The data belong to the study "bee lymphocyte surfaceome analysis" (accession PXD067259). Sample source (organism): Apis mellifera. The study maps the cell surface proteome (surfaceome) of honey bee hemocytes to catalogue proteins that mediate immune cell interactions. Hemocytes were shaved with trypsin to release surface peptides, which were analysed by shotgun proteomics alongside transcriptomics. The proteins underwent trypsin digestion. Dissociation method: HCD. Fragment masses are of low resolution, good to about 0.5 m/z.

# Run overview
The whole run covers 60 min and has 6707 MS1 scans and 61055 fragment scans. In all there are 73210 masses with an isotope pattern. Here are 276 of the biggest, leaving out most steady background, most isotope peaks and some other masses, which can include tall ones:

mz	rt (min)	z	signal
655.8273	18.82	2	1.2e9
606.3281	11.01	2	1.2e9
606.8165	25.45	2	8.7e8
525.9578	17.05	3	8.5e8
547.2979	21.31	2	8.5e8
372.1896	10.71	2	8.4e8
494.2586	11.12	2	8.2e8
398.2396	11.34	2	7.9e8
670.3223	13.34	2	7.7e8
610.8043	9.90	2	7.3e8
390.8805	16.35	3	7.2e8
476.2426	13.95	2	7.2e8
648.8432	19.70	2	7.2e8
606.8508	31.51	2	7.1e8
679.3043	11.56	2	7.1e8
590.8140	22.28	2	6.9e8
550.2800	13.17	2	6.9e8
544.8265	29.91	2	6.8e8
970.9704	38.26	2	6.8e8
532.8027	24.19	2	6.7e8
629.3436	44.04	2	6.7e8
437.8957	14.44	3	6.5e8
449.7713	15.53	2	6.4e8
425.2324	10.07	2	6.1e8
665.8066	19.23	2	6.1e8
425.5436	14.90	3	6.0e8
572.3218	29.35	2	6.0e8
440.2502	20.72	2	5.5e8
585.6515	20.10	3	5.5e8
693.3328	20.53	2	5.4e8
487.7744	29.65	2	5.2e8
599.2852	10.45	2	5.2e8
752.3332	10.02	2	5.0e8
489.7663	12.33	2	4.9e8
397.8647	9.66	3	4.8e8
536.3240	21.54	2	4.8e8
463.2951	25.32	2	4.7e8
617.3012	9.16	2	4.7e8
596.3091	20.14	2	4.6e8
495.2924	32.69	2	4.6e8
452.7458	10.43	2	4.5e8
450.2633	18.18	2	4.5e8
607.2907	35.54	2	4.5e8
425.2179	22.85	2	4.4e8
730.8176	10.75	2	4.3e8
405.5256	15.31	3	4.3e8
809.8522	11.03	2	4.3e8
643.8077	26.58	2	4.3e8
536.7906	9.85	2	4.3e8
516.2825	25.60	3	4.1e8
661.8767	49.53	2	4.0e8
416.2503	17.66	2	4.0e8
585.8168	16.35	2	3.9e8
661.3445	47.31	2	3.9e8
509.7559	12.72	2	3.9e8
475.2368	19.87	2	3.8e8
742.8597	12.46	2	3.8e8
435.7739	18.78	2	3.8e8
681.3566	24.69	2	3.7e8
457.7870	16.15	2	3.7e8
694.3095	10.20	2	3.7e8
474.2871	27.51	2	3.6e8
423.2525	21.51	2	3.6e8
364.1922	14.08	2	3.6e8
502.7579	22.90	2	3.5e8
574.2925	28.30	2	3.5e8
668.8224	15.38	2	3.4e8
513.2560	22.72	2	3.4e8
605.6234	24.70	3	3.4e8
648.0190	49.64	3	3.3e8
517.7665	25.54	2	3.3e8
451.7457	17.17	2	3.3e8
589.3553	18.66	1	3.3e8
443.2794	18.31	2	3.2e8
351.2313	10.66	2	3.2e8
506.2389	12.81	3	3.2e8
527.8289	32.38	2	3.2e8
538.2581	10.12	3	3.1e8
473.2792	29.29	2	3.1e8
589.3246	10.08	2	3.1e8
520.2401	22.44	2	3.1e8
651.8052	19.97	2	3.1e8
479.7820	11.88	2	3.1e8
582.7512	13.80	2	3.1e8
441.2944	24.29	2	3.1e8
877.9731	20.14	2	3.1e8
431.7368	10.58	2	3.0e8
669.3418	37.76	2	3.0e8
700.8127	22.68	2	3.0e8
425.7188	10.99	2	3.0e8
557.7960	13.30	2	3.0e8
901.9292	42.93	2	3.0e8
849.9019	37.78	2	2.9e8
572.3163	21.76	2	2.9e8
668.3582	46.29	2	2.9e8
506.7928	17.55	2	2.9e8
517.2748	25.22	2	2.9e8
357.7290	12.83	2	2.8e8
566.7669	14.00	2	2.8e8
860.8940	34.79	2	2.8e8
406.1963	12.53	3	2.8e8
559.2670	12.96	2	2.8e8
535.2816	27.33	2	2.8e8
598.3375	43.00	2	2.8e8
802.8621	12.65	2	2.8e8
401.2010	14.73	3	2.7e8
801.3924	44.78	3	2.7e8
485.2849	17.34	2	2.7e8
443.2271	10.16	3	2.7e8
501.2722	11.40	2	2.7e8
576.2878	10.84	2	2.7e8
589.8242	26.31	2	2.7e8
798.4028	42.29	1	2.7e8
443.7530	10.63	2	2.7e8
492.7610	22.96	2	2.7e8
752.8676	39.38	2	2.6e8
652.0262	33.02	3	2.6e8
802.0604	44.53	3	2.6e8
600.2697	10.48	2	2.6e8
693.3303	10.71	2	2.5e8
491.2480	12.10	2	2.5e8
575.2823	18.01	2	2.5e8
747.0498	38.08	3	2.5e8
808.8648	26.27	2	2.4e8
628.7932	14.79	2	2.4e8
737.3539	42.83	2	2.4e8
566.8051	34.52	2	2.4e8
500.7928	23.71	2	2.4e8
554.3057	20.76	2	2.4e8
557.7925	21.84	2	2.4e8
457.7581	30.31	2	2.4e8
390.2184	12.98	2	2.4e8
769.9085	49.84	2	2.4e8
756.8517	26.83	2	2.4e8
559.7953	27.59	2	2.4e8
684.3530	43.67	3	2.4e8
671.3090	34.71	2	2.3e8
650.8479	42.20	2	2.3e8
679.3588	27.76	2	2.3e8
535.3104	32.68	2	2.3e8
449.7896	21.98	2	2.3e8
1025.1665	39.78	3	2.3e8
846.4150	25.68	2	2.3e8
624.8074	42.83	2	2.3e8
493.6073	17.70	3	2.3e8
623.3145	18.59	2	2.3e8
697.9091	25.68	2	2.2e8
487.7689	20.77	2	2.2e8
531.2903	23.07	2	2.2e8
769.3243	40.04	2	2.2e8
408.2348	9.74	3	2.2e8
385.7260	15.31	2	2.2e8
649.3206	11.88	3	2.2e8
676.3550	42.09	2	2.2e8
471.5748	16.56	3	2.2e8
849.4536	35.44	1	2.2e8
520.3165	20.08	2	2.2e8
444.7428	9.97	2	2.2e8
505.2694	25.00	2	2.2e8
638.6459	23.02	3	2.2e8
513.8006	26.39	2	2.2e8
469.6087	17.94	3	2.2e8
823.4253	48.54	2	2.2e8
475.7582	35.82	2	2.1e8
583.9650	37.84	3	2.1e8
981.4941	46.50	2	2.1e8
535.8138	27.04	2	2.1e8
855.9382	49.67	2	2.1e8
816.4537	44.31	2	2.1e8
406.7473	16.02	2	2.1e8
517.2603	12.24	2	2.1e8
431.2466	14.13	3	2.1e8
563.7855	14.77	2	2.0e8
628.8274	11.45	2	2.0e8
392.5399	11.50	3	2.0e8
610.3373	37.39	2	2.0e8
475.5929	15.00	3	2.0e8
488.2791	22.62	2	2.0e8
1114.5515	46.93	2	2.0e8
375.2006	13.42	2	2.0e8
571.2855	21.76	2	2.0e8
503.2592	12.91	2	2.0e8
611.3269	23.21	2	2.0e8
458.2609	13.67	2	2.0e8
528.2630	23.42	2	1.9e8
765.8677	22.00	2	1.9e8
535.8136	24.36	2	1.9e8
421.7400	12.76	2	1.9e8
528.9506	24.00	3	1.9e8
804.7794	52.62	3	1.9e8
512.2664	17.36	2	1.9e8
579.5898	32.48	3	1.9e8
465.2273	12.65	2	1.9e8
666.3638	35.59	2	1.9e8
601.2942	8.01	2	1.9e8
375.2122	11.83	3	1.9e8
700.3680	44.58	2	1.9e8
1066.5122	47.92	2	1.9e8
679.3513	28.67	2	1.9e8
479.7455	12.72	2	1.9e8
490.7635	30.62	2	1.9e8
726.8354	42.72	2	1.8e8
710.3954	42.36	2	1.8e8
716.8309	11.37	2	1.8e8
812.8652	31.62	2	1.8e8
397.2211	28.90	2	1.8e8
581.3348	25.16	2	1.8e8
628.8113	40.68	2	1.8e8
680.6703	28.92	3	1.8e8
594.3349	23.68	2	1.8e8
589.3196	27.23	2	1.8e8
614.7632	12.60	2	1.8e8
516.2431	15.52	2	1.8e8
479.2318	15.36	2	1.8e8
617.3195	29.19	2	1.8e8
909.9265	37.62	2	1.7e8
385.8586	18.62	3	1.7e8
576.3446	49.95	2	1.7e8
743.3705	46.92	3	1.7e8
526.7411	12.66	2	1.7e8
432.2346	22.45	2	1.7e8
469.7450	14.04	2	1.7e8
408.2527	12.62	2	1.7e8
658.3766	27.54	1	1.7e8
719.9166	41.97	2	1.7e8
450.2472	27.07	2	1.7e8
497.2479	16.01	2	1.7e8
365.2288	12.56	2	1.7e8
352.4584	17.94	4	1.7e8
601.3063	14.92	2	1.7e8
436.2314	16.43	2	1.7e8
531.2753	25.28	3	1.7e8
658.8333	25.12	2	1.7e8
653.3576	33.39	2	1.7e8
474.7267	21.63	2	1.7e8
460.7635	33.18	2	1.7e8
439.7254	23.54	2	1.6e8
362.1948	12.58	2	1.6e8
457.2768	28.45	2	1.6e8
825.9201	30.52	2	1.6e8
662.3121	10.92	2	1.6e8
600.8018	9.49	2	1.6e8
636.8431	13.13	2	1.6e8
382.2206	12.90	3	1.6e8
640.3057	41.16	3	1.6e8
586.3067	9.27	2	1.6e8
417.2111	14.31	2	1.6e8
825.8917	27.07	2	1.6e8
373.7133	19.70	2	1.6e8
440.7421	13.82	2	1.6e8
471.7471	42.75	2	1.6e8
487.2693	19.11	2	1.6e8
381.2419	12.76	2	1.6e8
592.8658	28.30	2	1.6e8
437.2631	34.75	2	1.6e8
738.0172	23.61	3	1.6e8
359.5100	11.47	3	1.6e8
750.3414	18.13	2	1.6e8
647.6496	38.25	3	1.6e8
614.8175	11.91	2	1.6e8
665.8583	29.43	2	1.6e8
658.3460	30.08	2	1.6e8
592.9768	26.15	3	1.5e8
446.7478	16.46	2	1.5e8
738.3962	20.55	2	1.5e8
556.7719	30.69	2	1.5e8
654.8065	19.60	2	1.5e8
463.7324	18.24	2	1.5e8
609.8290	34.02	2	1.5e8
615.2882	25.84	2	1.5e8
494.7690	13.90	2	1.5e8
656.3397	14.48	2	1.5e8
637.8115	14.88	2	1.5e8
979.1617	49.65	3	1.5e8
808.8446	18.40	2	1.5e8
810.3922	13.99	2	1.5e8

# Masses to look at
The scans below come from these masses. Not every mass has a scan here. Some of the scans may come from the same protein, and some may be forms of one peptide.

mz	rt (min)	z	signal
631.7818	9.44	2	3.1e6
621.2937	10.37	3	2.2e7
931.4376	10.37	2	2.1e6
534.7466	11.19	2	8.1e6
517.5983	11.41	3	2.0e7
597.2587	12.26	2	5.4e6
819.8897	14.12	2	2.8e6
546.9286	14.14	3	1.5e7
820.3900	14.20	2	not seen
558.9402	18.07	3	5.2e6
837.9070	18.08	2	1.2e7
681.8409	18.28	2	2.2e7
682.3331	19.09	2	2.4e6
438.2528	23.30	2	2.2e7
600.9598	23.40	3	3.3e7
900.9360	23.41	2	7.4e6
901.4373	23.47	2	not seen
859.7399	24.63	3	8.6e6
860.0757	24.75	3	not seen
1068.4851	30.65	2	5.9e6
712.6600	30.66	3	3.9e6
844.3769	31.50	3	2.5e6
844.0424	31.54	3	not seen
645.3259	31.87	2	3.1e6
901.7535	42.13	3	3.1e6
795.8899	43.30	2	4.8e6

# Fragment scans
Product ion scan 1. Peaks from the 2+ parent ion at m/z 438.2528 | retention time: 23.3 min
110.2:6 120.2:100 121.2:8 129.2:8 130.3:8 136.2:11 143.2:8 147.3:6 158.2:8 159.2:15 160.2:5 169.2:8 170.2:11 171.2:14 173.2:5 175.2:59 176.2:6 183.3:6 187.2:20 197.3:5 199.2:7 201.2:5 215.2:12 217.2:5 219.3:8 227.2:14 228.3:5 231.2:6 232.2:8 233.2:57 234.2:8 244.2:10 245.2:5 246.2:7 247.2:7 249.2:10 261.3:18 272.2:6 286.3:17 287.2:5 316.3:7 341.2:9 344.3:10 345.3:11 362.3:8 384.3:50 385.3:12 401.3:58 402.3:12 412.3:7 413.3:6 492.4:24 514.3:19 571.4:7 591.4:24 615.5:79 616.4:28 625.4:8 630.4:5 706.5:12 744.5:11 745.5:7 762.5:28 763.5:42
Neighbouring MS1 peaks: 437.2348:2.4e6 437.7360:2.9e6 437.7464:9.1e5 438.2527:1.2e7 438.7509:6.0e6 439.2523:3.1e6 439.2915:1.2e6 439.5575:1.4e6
ID: IFTIPER
Posterior probability: 99%
Protein: Uncharacterized protein LOC724160 isoform X1 (724160, A0A7M7FXS7)
Assignments: Imm-F at 120.2; y1-NH3+ at 158.2; y1+ at 175.2; a2+ at 233.2; b2+ at 261.3; y2-H2O+ at 286.3; b3-H2O+ at 344.3; b3+ at 362.3; y3-NH3+ at 384.3; y3-NH3+ M+1 at 385.3; y3+ at 401.3; y3+ M+1 at 402.3; y4+ at 514.3; y5+ at 615.5; y5+ M+1 at 616.4; y6-H2O+ at 744.5; y6+ at 762.5

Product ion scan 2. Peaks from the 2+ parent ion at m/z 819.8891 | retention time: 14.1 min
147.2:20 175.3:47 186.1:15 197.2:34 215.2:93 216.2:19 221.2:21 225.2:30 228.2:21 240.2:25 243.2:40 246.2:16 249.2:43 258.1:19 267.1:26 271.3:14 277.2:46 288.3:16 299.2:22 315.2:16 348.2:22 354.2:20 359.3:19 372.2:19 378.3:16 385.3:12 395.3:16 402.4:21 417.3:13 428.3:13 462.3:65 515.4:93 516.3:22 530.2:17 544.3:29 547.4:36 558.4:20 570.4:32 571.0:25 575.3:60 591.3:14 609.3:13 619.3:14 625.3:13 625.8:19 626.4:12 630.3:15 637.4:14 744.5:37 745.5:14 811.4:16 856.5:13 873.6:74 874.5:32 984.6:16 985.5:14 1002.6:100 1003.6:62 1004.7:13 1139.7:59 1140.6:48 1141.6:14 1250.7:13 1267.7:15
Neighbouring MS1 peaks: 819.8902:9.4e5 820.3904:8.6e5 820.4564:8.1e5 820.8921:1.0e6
ID: EIEQHEENDLNLR
Posterior probability: 99%
Protein: Uncharacterized protein LOC724160 isoform X1 (724160, A0A7M7FXS7)
Assignments: y1+ at 175.3; a2+ at 215.2; b2-H2O+ at 225.2; b2+ at 243.2; y2-NH3+ at 271.3; y2+ at 288.3; b3-H2O+ at 354.2; b3+ at 372.2; y3-NH3+ at 385.3; y3+ at 402.4; y4+ at 515.4; y4+ M+1 at 516.3; y9++ at 570.4; a5+ at 609.3; b5-H2O+ at 619.3; y5+ at 630.3; b5+ at 637.4; y6+ at 744.5; y6+ M+1 at 745.5; y7-NH3+ at 856.5; y7+ at 873.6; y7+ M+1 at 874.5; y8-H2O+ at 984.6; y8+ at 1002.6; y8+ M+1 at 1003.6; y9+ at 1139.7; y9+ M+1 at 1140.6; y10+ at 1267.7

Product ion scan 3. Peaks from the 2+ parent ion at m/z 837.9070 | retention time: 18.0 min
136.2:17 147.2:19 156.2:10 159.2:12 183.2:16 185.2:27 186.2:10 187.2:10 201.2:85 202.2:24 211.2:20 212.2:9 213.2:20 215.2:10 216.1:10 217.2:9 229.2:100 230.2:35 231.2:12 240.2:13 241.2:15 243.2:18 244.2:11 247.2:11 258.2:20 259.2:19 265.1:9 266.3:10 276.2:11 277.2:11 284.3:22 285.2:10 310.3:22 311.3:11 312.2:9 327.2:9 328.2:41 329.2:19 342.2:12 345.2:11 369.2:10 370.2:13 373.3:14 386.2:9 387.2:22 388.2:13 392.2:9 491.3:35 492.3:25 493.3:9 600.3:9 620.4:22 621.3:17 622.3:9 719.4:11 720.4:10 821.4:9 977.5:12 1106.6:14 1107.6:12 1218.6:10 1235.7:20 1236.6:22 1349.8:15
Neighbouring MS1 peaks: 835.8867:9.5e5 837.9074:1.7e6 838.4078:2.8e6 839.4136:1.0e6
ID: EVVIEEEQVESQEK
Posterior probability: 99%
Protein: Uncharacterized protein LOC724160 isoform X1 (724160, A0A7M7FXS7)
Assignments: y1+ at 147.2; a2+ at 201.2; b2-H2O+ at 211.2; b2+ at 229.2; y2-H2O+ at 258.2; y2+ at 276.2; b3-H2O+ at 310.3; b3+ at 328.2; y3-H2O+ at 386.2; y3-NH3+ at 387.2; y4+ at 491.3; y5+ at 620.4; y6+ at 719.4

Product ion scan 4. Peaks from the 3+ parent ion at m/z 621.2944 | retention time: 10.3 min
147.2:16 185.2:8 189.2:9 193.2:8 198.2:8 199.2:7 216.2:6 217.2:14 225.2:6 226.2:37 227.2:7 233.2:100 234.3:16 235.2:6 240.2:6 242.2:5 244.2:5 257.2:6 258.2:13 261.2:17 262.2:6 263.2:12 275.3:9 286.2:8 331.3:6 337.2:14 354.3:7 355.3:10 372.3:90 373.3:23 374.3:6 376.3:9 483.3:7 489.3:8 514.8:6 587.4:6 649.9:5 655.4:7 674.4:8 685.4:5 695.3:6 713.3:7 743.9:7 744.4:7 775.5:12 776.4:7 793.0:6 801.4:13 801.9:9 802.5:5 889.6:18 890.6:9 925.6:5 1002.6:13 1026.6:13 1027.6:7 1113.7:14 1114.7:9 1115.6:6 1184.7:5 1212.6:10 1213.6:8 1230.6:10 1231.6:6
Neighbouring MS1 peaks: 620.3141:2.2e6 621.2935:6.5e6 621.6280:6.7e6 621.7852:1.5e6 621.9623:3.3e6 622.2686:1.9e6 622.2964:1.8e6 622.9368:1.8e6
ID: LFDTSNASHNTSSQPQK
Posterior probability: 99%
Protein: Uncharacterized protein LOC724160 isoform X1 (724160, A0A7M7FXS7)
Assignments: y1+ at 147.2; a2+ at 233.2; y2-H2O+ at 257.2; y2-NH3+ at 258.2; b2+ at 261.2; y2+ at 275.3; y3-H2O+ at 354.3; y3-NH3+ at 355.3; y3+ at 372.3; y3+ M+1 at 373.3; b3+ at 376.3; y4-NH3+ at 483.3; y5+ at 587.4; y12++ at 649.9; y6+ at 674.4; y14++ at 743.9; y7+ at 775.5; y7+ M+1 at 776.4; y15++ at 801.4; y8+ at 889.6; y8+ M+1 at 890.6; y9+ at 1026.6; y9+ M+1 at 1027.6; y10+ at 1113.7; y10+ M+1 at 1114.7; y11+ at 1184.7

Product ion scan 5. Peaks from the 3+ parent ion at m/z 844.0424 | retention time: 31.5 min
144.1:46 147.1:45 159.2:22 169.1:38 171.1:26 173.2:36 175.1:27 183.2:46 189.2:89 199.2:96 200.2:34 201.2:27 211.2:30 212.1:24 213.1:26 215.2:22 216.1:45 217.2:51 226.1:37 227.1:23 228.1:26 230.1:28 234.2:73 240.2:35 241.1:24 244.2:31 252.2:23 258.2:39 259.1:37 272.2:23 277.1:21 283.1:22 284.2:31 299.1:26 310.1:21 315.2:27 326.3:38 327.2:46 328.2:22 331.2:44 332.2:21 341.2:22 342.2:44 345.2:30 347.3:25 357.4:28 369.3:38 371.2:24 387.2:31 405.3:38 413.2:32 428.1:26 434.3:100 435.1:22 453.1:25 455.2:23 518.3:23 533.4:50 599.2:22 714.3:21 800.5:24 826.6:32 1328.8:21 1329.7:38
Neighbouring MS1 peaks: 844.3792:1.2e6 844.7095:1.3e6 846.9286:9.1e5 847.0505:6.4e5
ID: DTQESDEM(ox)HIDYTSSELVSISK
Posterior probability: 90%
Protein: Uncharacterized protein LOC724160 isoform X1 (724160, A0A7M7FXS7)
Assignments: y1+ at 147.1; a2+ at 189.2; b2-H2O+ at 199.2; b2+ at 217.2; y2+ at 234.2; b3-H2O+ at 327.2; b3+ at 345.2; y3+ at 347.3; y4+ at 434.3; y5+ at 533.4; y12+ at 1328.8

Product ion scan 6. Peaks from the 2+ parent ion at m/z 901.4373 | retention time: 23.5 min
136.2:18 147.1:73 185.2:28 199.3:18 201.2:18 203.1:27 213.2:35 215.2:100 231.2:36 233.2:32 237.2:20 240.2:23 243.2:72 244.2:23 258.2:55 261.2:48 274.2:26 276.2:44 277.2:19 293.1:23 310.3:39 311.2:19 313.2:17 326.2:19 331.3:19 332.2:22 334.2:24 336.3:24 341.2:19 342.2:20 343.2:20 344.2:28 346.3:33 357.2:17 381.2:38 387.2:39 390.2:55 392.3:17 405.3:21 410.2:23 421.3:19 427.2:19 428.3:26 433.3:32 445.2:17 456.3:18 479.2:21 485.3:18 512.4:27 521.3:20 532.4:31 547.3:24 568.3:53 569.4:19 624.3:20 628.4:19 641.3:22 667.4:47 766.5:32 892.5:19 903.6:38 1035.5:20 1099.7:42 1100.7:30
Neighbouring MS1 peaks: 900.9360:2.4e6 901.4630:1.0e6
ID: LETEDNPVHVVYEEK with an M+1 precursor
Posterior probability: 99%
Protein: Uncharacterized protein LOC724160 isoform X1 (724160, A0A7M7FXS7)
Assignments: Imm-Y at 136.2; y1+ at 147.1; a2+ at 215.2; b2+ at 243.2; y2+ at 276.2; b3-H2O+ at 326.2; b3+ at 344.2; y3+ at 405.3; a4+ at 445.2; y4+ at 568.3; y4+ M+1 at 569.4; y5+ at 667.4; y6+ at 766.5; y7+ at 903.6; b9+ at 1035.5; y9+ at 1099.7; y9+ M+1 at 1100.7

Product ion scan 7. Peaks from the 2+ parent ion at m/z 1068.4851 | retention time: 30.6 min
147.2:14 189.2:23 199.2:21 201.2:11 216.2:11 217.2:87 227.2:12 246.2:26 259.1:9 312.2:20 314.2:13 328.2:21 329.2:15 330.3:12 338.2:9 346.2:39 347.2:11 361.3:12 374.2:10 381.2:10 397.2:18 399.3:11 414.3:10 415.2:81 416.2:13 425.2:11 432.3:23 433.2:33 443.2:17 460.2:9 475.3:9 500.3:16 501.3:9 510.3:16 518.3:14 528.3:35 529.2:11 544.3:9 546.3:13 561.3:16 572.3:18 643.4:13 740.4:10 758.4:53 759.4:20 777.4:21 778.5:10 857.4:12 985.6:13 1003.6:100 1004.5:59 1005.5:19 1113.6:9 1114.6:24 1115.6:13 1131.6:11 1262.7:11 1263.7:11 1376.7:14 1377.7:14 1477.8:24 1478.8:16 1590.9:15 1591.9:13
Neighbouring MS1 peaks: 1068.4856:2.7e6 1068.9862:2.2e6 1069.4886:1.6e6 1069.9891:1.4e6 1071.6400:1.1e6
ID: SEESILTNMQPESEEADVK
Posterior probability: 99%
Protein: Uncharacterized protein LOC724160 isoform X1 (724160, A0A7M7FXS7)
Assignments: y1+ at 147.2; a2+ at 189.2; b2-H2O+ at 199.2; b2+ at 217.2; y2+ at 246.2; b3-H2O+ at 328.2; b3+ at 346.2; y3+ at 361.3; y4-H2O+ at 414.3; b4-H2O+ at 415.2; b4-H2O+ M+1 at 416.2; y4+ at 432.3; b4+ at 433.2; a5+ at 518.3; b5-H2O+ at 528.3; b5-H2O+ M+1 at 529.2; y5-NH3+ at 544.3; b5+ at 546.3; y5+ at 561.3; y7+ at 777.4; y7+ M+1 at 778.5; b8-NH3+ at 857.4; y9+ at 1003.6; y9+ M+1 at 1004.5; y10+ at 1131.6; y11+ at 1262.7; y11+ M+1 at 1263.7; y12+ at 1376.7; y12+ M+1 at 1377.7; y13+ at 1477.8; y13+ M+1 at 1478.8; y14+ at 1590.9; y14+ M+1 at 1591.9

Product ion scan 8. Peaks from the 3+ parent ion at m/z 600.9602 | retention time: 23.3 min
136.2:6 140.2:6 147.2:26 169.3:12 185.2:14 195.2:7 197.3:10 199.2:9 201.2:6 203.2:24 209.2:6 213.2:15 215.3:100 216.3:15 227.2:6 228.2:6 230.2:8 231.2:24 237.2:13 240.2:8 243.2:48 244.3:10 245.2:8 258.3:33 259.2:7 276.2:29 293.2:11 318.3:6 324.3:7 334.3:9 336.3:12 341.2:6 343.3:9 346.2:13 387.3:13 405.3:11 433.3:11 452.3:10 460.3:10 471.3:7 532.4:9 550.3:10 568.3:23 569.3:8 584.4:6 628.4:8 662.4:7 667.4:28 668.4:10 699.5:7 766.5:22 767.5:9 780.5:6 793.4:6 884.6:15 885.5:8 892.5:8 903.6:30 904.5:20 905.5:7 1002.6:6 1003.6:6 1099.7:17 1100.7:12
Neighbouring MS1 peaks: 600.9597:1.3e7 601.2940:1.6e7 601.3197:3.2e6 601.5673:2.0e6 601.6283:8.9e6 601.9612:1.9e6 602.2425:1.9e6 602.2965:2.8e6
ID: LETEDNPVHVVYEEK
Posterior probability: 99%
Protein: Uncharacterized protein LOC724160 isoform X1 (724160, A0A7M7FXS7)
Assignments: Imm-Y at 136.2; y1+ at 147.2; y3++ at 203.2; a2+ at 215.3; b4++ at 237.2; b2+ at 243.2; y2-H2O+ at 258.3; y2+ at 276.2; y5++ at 334.3; y3-H2O+ at 387.3; y3+ at 405.3; y7++ at 452.3; y4-H2O+ or y9++ at 550.3; y4+ at 568.3; y4+ M+1 at 569.3; y5+ at 667.4; y5+ M+1 at 668.4; y6+ at 766.5; y6+ M+1 at 767.5; y7+ at 903.6; y7+ M+1 at 904.5; y8+ at 1002.6; y9+ at 1099.7; y9+ M+1 at 1100.7

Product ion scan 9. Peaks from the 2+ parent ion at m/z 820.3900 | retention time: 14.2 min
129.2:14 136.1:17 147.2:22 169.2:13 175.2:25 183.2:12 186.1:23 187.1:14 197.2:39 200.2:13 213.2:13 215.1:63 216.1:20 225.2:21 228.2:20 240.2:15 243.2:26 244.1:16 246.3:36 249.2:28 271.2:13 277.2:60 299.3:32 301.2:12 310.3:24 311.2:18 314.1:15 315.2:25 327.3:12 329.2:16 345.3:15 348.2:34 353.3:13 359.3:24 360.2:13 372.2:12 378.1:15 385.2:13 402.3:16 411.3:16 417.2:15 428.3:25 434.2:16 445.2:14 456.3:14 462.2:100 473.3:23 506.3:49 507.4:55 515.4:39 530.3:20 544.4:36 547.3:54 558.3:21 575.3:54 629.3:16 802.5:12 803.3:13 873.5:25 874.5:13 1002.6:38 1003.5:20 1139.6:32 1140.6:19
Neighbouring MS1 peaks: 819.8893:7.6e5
ID: EIEQHEENDLNLR with an M+1 precursor
Posterior probability: 99%
Protein: Uncharacterized protein LOC724160 isoform X1 (724160, A0A7M7FXS7)
Assignments: y1+ at 175.2; a2+ at 215.1; b2-H2O+ at 225.2; b2+ at 243.2; y2-NH3+ at 271.2; b3+ at 372.2; y3+ at 402.3; y4+ at 515.4; y7+ at 873.5; y7+ M+1 at 874.5; y8+ at 1002.6; y8+ M+1 at 1003.5; y9+ at 1139.6; y9+ M+1 at 1140.6

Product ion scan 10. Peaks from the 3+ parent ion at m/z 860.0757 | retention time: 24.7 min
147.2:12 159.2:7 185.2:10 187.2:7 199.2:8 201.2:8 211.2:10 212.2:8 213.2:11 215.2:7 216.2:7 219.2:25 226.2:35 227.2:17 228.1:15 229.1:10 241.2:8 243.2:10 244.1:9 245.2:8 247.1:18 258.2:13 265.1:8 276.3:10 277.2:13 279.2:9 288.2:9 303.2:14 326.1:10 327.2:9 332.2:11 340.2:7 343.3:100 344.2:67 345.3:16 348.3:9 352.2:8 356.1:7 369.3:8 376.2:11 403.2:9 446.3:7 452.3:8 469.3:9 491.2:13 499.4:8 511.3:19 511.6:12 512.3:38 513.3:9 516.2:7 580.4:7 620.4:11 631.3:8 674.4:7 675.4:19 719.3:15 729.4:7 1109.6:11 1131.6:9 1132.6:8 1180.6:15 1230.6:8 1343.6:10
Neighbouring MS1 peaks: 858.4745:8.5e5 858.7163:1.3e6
ID: VQEDSTDKEVVIEEEQVESQEK with an M+1 precursor
Posterior probability: 90%
Protein: Uncharacterized protein LOC724160 isoform X1 (724160, A0A7M7FXS7)
Assignments: y1+ at 147.2; b2-NH3+ at 211.2; y2-H2O+ at 258.2; y2+ at 276.3; b3-NH3+ at 340.2; b8++ at 452.3; y4+ at 491.2; y5+ at 620.4; y11++ at 674.4; y6+ at 719.3; b10+ at 1131.6; b10+ M+1 at 1132.6; b11+ at 1230.6; b12+ at 1343.6

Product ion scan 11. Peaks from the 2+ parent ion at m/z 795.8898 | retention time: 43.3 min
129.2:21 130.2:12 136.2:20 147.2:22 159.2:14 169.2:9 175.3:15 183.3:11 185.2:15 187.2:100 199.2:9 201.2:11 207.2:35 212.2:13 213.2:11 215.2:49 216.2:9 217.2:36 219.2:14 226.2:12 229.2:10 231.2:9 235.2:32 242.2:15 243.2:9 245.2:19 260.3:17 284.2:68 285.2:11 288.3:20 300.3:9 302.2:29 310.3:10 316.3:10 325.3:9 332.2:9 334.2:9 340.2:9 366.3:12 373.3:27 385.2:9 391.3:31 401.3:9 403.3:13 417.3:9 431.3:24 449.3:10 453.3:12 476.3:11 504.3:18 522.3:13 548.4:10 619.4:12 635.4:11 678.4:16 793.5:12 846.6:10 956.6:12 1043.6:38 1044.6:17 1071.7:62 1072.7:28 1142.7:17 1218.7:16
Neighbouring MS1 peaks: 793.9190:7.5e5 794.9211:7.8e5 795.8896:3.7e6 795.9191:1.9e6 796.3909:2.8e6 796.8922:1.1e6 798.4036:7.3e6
ID: DVSFVSYDSSIMLK
Posterior probability: 99%
Protein: Uncharacterized protein LOC724160 isoform X1 (724160, A0A7M7FXS7)
Assignments: y1-H2O+ at 129.2; Imm-Y at 136.2; y1+ at 147.2; a2+ at 187.2; b2+ at 215.2; y2-H2O+ at 242.2; y2+ at 260.3; b3-H2O+ at 284.2; b3+ at 302.2; y3-H2O+ at 373.3; y3+ at 391.3; b4-H2O+ at 431.3; b4+ at 449.3; y4+ at 504.3; b5+ at 548.4; b6+ at 635.4; y6+ at 678.4; y7+ at 793.5; y8+ at 956.6; y9+ at 1043.6; y9+ M+1 at 1044.6; y10+ at 1142.7

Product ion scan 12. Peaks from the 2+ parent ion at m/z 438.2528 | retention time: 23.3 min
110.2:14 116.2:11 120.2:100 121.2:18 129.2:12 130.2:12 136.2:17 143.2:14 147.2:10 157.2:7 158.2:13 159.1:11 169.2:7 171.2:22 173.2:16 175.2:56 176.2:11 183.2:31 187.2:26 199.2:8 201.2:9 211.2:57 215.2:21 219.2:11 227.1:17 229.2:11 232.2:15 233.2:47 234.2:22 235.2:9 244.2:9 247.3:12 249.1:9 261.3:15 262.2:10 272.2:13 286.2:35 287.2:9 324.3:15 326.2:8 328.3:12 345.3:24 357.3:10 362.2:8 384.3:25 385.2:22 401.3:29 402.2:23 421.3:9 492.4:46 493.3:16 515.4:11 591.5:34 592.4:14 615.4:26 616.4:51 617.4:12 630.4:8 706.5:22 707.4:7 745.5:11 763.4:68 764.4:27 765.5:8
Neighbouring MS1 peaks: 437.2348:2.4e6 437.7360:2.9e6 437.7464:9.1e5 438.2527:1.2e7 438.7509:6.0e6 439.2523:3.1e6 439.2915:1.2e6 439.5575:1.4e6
The same precursor as scan 1 and at about the same time. Shared peaks include that scan's b2+, b3+, y1+, y3+ and y5+.
ID: IFTIPER
Posterior probability: 80%
Also possible: another sequence or form, probability 20%
Protein: Uncharacterized protein LOC724160 isoform X1 (724160, A0A7M7FXS7), if the peptide is right
Assignments: Imm-F at 120.2; y1-H2O+ at 157.2; y1-NH3+ at 158.2; y1+ at 175.2; a2+ at 233.2; b2+ at 261.3; b3+ at 362.2; y3-NH3+ at 384.3; y3+ at 401.3; y5+ at 615.4

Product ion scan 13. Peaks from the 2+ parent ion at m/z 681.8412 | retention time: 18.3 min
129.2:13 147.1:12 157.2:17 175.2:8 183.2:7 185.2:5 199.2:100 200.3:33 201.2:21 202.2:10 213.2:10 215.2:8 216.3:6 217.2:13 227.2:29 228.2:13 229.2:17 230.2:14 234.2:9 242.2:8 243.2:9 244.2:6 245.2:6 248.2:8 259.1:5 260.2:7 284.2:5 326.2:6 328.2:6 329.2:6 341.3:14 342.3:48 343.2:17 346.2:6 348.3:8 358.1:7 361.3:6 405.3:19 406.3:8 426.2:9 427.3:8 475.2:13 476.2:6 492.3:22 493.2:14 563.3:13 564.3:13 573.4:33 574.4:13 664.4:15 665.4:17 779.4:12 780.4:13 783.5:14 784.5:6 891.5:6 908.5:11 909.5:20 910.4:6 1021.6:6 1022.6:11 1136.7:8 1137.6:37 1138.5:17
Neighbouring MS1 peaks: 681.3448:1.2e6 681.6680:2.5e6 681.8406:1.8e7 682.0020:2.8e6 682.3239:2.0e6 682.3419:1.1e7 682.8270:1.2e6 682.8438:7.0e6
ID: IIDLEDTASGNSK
Posterior probability: 99%
Protein: Uncharacterized protein LOC724160 isoform X1 (724160, A0A7M7FXS7)
Assignments: y1-H2O+ at 129.2; y1+ at 147.1; a2+ at 199.2; y2-NH3+ at 217.2; b2+ at 227.2; y2+ at 234.2; b3+ at 342.3; y3+ at 348.3; y4+ at 405.3; y5-NH3+ at 475.2; y5+ at 492.3; y6+ at 563.3; y7+ at 664.4; y8+ at 779.4; y9-NH3+ at 891.5; y9+ at 908.5; y10+ at 1021.6; y11+ at 1136.7

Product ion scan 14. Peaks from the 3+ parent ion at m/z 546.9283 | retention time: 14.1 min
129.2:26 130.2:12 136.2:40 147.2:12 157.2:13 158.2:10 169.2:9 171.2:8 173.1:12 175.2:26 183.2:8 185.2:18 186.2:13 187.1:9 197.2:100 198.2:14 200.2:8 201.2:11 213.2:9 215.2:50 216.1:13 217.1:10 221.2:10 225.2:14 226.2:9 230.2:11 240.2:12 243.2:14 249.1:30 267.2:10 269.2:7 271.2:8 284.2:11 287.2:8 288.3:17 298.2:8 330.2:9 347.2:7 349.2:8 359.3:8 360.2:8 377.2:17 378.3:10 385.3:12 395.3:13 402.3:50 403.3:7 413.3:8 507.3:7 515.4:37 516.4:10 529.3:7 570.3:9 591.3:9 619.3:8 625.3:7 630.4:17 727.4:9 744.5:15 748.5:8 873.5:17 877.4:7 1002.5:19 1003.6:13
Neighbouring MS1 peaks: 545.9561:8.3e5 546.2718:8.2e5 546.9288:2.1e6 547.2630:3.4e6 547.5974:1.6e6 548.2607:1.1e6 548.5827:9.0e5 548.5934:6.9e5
Same neutral mass as scan 2, in a different charge state and at about the same time. Shared peaks include that scan's y2+, y3+, y4+, y5+, y6+, y7+, y8+ and y9++.
ID: EIEQHEENDLNLR
Posterior probability: 99%
Protein: Uncharacterized protein LOC724160 isoform X1 (724160, A0A7M7FXS7)
Assignments: y1-H2O+ at 157.2; y1+ at 175.2; a2+ at 215.2; b2-H2O+ at 225.2; b2+ at 243.2; y2-NH3+ at 271.2; y2+ at 288.3; y3-NH3+ at 385.3; y3+ at 402.3; y3+ M+1 at 403.3; y4+ at 515.4; y4+ M+1 at 516.4; y9++ at 570.3; y10-H2O++ at 625.3; y5+ at 630.4; y6+ at 744.5; b6-H2O+ at 748.5; y7+ at 873.5; b7-H2O+ at 877.4; y8+ at 1002.5; y8+ M+1 at 1003.6

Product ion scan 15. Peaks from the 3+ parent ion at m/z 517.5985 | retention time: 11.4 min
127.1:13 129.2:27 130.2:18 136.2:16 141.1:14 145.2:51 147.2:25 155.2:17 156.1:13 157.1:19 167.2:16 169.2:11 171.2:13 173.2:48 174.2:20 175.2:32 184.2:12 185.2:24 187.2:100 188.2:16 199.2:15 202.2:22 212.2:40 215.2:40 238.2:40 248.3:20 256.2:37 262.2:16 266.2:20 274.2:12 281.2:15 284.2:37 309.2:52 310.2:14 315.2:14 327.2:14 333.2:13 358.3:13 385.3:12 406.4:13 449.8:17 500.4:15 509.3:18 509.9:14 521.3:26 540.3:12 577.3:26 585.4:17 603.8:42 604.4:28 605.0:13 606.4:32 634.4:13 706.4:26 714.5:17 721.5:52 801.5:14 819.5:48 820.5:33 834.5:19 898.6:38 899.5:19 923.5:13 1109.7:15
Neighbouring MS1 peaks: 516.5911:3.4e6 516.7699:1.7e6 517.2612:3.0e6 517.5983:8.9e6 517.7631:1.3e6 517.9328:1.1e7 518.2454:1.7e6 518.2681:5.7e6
ID: ATTAPPNPSETSLHK
Posterior probability: 99%
Protein: Uncharacterized protein LOC724160 isoform X1 (724160, A0A7M7FXS7)
Assignments: y1-H2O+ at 129.2; a2+ at 145.2; y1+ at 147.2; b2-H2O+ at 155.2; b2+ at 173.2; y3++ at 199.2; b3-H2O+ at 256.2; y2-H2O+ at 266.2; b3+ at 274.2; y2+ at 284.2; b7++ or b4-H2O+ at 327.2; y8++ at 449.8; b6-H2O+ at 521.3; y5+ at 585.4; y11++ at 603.8; b13++ at 634.4; y6+ at 714.5; y7+ at 801.5; y8+ at 898.6; y8+ M+1 at 899.5; y10+ at 1109.7

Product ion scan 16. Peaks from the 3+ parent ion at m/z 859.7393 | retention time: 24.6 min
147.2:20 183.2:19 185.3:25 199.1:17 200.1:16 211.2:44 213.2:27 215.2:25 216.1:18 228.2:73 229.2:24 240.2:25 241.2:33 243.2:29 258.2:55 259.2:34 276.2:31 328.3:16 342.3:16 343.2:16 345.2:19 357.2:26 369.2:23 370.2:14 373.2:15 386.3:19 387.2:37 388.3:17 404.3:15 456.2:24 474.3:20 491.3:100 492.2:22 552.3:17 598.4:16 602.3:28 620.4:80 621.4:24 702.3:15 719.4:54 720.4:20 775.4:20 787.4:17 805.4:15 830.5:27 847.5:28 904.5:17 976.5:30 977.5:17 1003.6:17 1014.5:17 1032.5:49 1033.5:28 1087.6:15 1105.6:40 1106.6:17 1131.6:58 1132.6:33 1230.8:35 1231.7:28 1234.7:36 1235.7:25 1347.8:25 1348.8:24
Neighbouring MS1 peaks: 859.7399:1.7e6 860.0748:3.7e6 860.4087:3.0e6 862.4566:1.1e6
Against scan 3, the neutral mass is about 902.40 Da heavier. Recurring here: scan 3's y1+, y2+, y4+, y5+ and y6+. Moved by the same mass: that scan's b2+ to 1131.6 (b10+ here), b3+ to 1230.8 (b11+ here).
ID: VQEDSTDKEVVIEEEQVESQEK
Posterior probability: 99%
Protein: Uncharacterized protein LOC724160 isoform X1 (724160, A0A7M7FXS7)
Assignments: y1+ at 147.2; b2-NH3+ at 211.2; b2+ at 228.2; y2+ at 276.2; b3+ at 357.2; y3-H2O+ at 386.3; y3-NH3+ at 387.2; y3+ at 404.3; y4-NH3+ at 474.3; y4+ at 491.3; y4+ M+1 at 492.2; y5+ at 620.4; y5+ M+1 at 621.4; y6+ at 719.4; y6+ M+1 at 720.4; b7+ at 775.4; y7-NH3+ at 830.5; y7+ at 847.5; y8+ at 976.5; y8+ M+1 at 977.5; b9-H2O+ at 1014.5; b9+ at 1032.5; b9+ M+1 at 1033.5; b19++ or y9-H2O+ at 1087.6; y9+ at 1105.6; y9+ M+1 at 1106.6; b10+ at 1131.6; b10+ M+1 at 1132.6; b11+ at 1230.8; b11+ M+1 at 1231.7; y10+ at 1234.7; y10+ M+1 at 1235.7; y11+ at 1347.8; y11+ M+1 at 1348.8

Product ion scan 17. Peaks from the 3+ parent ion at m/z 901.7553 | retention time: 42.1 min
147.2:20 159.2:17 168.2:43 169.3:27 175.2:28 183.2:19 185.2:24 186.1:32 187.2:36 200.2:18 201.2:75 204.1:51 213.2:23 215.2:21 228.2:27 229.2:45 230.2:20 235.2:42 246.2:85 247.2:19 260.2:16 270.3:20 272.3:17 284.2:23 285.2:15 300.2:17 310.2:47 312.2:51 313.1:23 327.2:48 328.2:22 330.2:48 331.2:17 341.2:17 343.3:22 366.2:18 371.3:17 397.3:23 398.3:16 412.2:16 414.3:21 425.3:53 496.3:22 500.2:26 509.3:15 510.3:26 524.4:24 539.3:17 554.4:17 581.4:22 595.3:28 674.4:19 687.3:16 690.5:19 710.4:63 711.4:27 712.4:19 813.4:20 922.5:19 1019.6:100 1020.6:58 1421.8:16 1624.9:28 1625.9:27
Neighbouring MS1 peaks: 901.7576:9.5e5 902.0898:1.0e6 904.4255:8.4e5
ID: YSPNDSLFVNTSSASLPPDDVADYK with an M+1 precursor
Posterior probability: 90%
Protein: Uncharacterized protein LOC724160 isoform X1 (724160, A0A7M7FXS7)
Assignments: y1+ at 147.2; y3++ at 213.2; y2+ at 310.2; b3-H2O+ at 330.2; y3+ at 425.3; y4+ at 496.3; y9++ at 510.3; y5+ at 595.3; y6+ at 710.4; y6+ M+1 at 711.4; y8+ at 922.5; y9+ at 1019.6; y9+ M+1 at 1020.6

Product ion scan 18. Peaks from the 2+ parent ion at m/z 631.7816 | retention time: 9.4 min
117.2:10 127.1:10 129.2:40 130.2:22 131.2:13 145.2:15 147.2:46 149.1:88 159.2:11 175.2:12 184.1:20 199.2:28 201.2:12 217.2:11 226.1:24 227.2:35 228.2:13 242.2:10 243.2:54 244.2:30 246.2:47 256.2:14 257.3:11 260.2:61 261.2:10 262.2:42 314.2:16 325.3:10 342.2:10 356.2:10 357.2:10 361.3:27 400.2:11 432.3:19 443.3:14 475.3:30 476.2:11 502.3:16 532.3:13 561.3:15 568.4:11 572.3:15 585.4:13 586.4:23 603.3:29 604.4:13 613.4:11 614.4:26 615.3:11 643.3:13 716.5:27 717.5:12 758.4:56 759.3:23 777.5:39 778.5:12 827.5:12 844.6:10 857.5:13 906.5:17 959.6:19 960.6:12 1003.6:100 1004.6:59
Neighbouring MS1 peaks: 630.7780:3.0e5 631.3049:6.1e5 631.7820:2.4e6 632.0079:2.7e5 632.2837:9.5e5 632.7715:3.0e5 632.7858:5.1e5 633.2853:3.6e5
Relative to scan 7, this peptide measures about 873.41 Da lighter. The peaks in common include scan 7's y1+, y2+, y3+, y4+, y5+, y7+ and y9+.
ID: MQPESEEADVK
Posterior probability: 99%
Protein: Uncharacterized protein LOC724160 isoform X1 (724160, A0A7M7FXS7)
Assignments: y1-H2O+ at 129.2; y1+ at 147.2; b2-H2O+ at 242.2; b2-NH3+ at 243.2; y2+ at 246.2; b2+ at 260.2; b3+ at 357.2; y3+ at 361.3; y4+ at 432.3; y9++ at 502.3; y5+ at 561.3; y7+ at 777.5; y7+ M+1 at 778.5; y8+ at 906.5; y9+ at 1003.6; y9+ M+1 at 1004.6

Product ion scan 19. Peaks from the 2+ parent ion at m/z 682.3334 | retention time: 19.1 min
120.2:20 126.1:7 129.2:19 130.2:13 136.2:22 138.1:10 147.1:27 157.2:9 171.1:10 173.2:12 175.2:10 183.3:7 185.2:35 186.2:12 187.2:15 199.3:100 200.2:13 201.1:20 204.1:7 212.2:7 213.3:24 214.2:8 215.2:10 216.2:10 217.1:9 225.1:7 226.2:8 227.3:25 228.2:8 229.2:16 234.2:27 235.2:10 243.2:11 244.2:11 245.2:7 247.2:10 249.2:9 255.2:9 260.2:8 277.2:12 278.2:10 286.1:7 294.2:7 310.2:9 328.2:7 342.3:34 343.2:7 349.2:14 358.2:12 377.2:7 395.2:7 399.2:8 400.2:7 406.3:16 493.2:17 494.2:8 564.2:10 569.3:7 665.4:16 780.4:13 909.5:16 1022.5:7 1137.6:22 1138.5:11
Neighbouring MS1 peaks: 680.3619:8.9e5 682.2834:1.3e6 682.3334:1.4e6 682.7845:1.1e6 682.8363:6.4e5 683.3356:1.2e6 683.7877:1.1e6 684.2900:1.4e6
Compared with scan 13, this peptide measures about 0.98 Da heavier. Recurring here: that scan's b2+, b3+, y1+ and y2+.
ID: IIDLEDTASGN(deam)SK
Posterior probability: 98%
Protein: Uncharacterized protein LOC724160 isoform X1 (724160, A0A7M7FXS7)
Assignments: y1-H2O+ at 129.2; y1+ at 147.1; a2+ at 199.3; y2-H2O+ at 216.2; b2+ at 227.3; y2+ at 234.2; b3+ at 342.3; y3+ at 349.2; y4+ at 406.3; y5+ at 493.2; y6+ at 564.2; y11++ at 569.3; y7+ at 665.4; y8+ at 780.4; y9+ at 909.5; y10+ at 1022.5; y11+ at 1137.6; y11+ M+1 at 1138.5

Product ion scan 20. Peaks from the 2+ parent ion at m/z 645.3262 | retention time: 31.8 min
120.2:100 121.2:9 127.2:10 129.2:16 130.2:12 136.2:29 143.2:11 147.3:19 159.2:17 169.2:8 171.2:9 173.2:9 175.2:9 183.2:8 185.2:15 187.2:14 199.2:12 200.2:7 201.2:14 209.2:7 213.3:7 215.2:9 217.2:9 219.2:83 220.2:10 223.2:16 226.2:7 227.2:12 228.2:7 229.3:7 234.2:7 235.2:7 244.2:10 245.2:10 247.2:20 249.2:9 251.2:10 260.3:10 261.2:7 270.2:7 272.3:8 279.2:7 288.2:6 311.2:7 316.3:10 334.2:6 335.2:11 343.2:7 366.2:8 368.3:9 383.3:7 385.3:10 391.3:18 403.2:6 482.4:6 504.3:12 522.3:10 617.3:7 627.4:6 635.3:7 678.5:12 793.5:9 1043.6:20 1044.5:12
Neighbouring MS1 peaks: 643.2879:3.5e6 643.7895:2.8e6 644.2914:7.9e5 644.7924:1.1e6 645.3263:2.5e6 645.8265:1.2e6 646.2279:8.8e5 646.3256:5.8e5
Compared with scan 11, the neutral mass is about 301.13 Da lighter. Shared peaks include that scan's y1+, y2+, y3+, y4+, y6+, y7+ and y9+. Moved by the same mass: that scan's b5+ to 247.2 (b2+ here), b6+ to 334.2 (b3+ here).
ID: FVSYDSSIMLK
Posterior probability: 99%
Protein: Uncharacterized protein LOC724160 isoform X1 (724160, A0A7M7FXS7)
Assignments: y1-H2O+ at 129.2; Imm-Y at 136.2; y1+ at 147.3; a2+ at 219.2; b2-H2O+ at 229.3; b2+ at 247.2; y2+ at 260.3; b3-H2O+ at 316.3; b3+ at 334.2; y3+ at 391.3; y4+ at 504.3; y9++ at 522.3; y6+ at 678.5; y7+ at 793.5; y9+ at 1043.6; y9+ M+1 at 1044.5

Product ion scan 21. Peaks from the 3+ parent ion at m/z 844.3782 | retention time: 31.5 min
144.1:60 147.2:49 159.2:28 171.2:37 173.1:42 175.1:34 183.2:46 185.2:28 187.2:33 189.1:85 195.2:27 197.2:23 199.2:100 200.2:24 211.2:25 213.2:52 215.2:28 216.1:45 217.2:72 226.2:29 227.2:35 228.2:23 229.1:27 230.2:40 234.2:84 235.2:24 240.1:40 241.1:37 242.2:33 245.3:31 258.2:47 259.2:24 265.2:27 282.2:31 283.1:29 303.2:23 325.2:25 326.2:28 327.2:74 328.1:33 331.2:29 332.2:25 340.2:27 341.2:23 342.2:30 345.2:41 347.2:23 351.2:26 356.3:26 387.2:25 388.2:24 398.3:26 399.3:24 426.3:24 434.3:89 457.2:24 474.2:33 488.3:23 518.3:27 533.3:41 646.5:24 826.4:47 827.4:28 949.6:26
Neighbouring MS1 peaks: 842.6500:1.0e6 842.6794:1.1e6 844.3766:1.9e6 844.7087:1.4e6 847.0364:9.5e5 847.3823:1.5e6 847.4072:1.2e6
ID: DTQESDEM(ox)HIDYTSSELVSISK with an M+1 precursor
Posterior probability: 99%
Protein: Uncharacterized protein LOC724160 isoform X1 (724160, A0A7M7FXS7)
Assignments: y1+ at 147.2; a2+ at 189.1; b2-H2O+ at 199.2; b2+ at 217.2; y2+ at 234.2; b3-H2O+ at 327.2; b3+ at 345.2; y3+ at 347.2; y4+ at 434.3; b4-NH3+ at 457.2; b4+ at 474.2; y5+ at 533.3; y6+ at 646.5; y9+ at 949.6

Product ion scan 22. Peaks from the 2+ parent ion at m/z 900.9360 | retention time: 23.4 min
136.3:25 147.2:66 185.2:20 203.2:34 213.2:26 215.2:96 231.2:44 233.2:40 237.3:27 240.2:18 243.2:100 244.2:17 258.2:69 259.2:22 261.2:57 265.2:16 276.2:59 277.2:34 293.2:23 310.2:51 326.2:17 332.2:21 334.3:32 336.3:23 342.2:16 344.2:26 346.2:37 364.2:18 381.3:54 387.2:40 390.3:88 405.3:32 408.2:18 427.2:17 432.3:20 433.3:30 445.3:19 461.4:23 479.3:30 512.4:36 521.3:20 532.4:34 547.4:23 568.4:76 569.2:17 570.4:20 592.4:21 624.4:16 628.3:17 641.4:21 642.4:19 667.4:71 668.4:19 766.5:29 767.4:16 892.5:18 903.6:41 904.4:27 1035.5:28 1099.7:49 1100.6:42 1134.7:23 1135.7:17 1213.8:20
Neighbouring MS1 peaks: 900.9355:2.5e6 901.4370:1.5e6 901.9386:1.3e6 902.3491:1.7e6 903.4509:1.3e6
The same neutral mass as scan 8, in a different charge state and at about the same time. Shared peaks include scan 8's y1+, y2+, y3+, y4+, y5+, y6+, y7+ and y9+.
ID: LETEDNPVHVVYEEK
Posterior probability: 99%
Protein: Uncharacterized protein LOC724160 isoform X1 (724160, A0A7M7FXS7)
Assignments: Imm-Y at 136.3; y1+ at 147.2; a2+ at 215.2; b2+ at 243.2; y2+ at 276.2; b3-H2O+ at 326.2; b3+ at 344.2; y3+ at 405.3; a4+ at 445.3; y4+ at 568.4; y4+ M+1 at 569.2; b5-H2O+ at 570.4; y5+ at 667.4; y5+ M+1 at 668.4; y6+ at 766.5; y6+ M+1 at 767.4; y7+ at 903.6; y7+ M+1 at 904.4; b9+ at 1035.5; y9+ at 1099.7; y9+ M+1 at 1100.6; b10+ at 1134.7; b10+ M+1 at 1135.7; y10+ at 1213.8

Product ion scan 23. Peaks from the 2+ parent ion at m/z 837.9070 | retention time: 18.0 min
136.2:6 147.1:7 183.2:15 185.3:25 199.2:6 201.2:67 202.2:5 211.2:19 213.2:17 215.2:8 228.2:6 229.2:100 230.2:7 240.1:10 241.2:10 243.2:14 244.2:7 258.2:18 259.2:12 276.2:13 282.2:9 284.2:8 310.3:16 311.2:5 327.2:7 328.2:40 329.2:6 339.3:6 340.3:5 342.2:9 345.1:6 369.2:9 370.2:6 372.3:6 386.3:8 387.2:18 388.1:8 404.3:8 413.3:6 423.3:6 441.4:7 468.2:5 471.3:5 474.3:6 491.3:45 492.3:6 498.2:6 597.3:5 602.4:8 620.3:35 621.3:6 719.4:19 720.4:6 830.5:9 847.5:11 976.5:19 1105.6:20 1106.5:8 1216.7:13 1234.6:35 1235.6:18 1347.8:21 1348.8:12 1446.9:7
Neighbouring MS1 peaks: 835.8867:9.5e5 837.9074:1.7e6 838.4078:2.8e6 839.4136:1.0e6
Same precursor as scan 3 and at about the same time. Shared peaks include that scan's b2+, b3+, y1+, y2+, y4+, y5+ and y6+.
ID: EVVIEEEQVESQEK
Posterior probability: 99%
Protein: Uncharacterized protein LOC724160 isoform X1 (724160, A0A7M7FXS7)
Assignments: y1+ at 147.1; a2+ at 201.2; b2-H2O+ at 211.2; b2+ at 229.2; y2-H2O+ at 258.2; y2+ at 276.2; b3-H2O+ at 310.3; b3+ at 328.2; y3-H2O+ at 386.3; y3-NH3+ at 387.2; y3+ at 404.3; a4+ at 413.3; b4-H2O+ at 423.3; b4+ at 441.4; y4-NH3+ at 474.3; y4+ at 491.3; y4+ M+1 at 492.3; y5-H2O+ at 602.4; y5+ at 620.3; y5+ M+1 at 621.3; y6+ at 719.4; y6+ M+1 at 720.4; y7-NH3+ at 830.5; y7+ at 847.5; y8+ at 976.5; y9+ at 1105.6; y9+ M+1 at 1106.5; y10-H2O+ at 1216.7; y10+ at 1234.6; y10+ M+1 at 1235.6; y11+ at 1347.8; y11+ M+1 at 1348.8; y12+ at 1446.9

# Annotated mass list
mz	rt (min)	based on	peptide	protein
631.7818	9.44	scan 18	MQPESEEADVK	Uncharacterized protein LOC724160 isoform X1 (A0A7M7FXS7)
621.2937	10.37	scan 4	LFDTSNASHNTSSQPQK	Uncharacterized protein LOC724160 isoform X1 (A0A7M7FXS7)
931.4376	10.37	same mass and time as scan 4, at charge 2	LFDTSNASHNTSSQPQK	Uncharacterized protein LOC724160 isoform X1 (A0A7M7FXS7)
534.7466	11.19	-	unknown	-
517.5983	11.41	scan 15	ATTAPPNPSETSLHK	Uncharacterized protein LOC724160 isoform X1 (A0A7M7FXS7)
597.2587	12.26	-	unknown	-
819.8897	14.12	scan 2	EIEQHEENDLNLR	Uncharacterized protein LOC724160 isoform X1 (A0A7M7FXS7)
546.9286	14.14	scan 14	EIEQHEENDLNLR	Uncharacterized protein LOC724160 isoform X1 (A0A7M7FXS7)
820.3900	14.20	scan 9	EIEQHEENDLNLR with an M+1 precursor	Uncharacterized protein LOC724160 isoform X1 (A0A7M7FXS7)
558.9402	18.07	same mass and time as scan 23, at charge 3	EVVIEEEQVESQEK	Uncharacterized protein LOC724160 isoform X1 (A0A7M7FXS7)
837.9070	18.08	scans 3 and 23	EVVIEEEQVESQEK	Uncharacterized protein LOC724160 isoform X1 (A0A7M7FXS7)
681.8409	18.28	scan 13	IIDLEDTASGNSK	Uncharacterized protein LOC724160 isoform X1 (A0A7M7FXS7)
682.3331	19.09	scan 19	IIDLEDTASGN(deam)SK	Uncharacterized protein LOC724160 isoform X1 (A0A7M7FXS7)
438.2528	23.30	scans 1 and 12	IFTIPER	Uncharacterized protein LOC724160 isoform X1 (A0A7M7FXS7)
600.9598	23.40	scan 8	LETEDNPVHVVYEEK	Uncharacterized protein LOC724160 isoform X1 (A0A7M7FXS7)
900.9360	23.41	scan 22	LETEDNPVHVVYEEK	Uncharacterized protein LOC724160 isoform X1 (A0A7M7FXS7)
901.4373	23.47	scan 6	LETEDNPVHVVYEEK with an M+1 precursor	Uncharacterized protein LOC724160 isoform X1 (A0A7M7FXS7)
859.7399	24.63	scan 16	VQEDSTDKEVVIEEEQVESQEK	Uncharacterized protein LOC724160 isoform X1 (A0A7M7FXS7)
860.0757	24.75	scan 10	VQEDSTDKEVVIEEEQVESQEK with an M+1 precursor	Uncharacterized protein LOC724160 isoform X1 (A0A7M7FXS7)
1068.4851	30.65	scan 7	SEESILTNMQPESEEADVK	Uncharacterized protein LOC724160 isoform X1 (A0A7M7FXS7)
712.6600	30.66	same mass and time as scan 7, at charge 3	SEESILTNMQPESEEADVK	Uncharacterized protein LOC724160 isoform X1 (A0A7M7FXS7)
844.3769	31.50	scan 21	DTQESDEM(ox)HIDYTSSELVSISK with an M+1 precursor	Uncharacterized protein LOC724160 isoform X1 (A0A7M7FXS7)
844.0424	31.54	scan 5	DTQESDEM(ox)HIDYTSSELVSISK	Uncharacterized protein LOC724160 isoform X1 (A0A7M7FXS7)
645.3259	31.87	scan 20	FVSYDSSIMLK	Uncharacterized protein LOC724160 isoform X1 (A0A7M7FXS7)
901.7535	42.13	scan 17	YSPNDSLFVNTSSASLPPDDVADYK with an M+1 precursor	Uncharacterized protein LOC724160 isoform X1 (A0A7M7FXS7)
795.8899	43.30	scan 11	DVSFVSYDSSIMLK	Uncharacterized protein LOC724160 isoform X1 (A0A7M7FXS7)

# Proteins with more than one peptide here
- Scans 1, 2, 3, 4, 5, 6, 7, 8, 9, 10, 11, 13, 14, 15, 16, 17, 18, 19, 20, 21, 22 and 23: 14 peptides of Uncharacterized protein LOC724160 isoform X1 (724160, A0A7M7FXS7). These scans cover residues 24-38, 83-95, 98-123, 140-183, 192-219, 303-316, 332-348 and 378-402 of its 498 residues. Scan 12 may belong here too.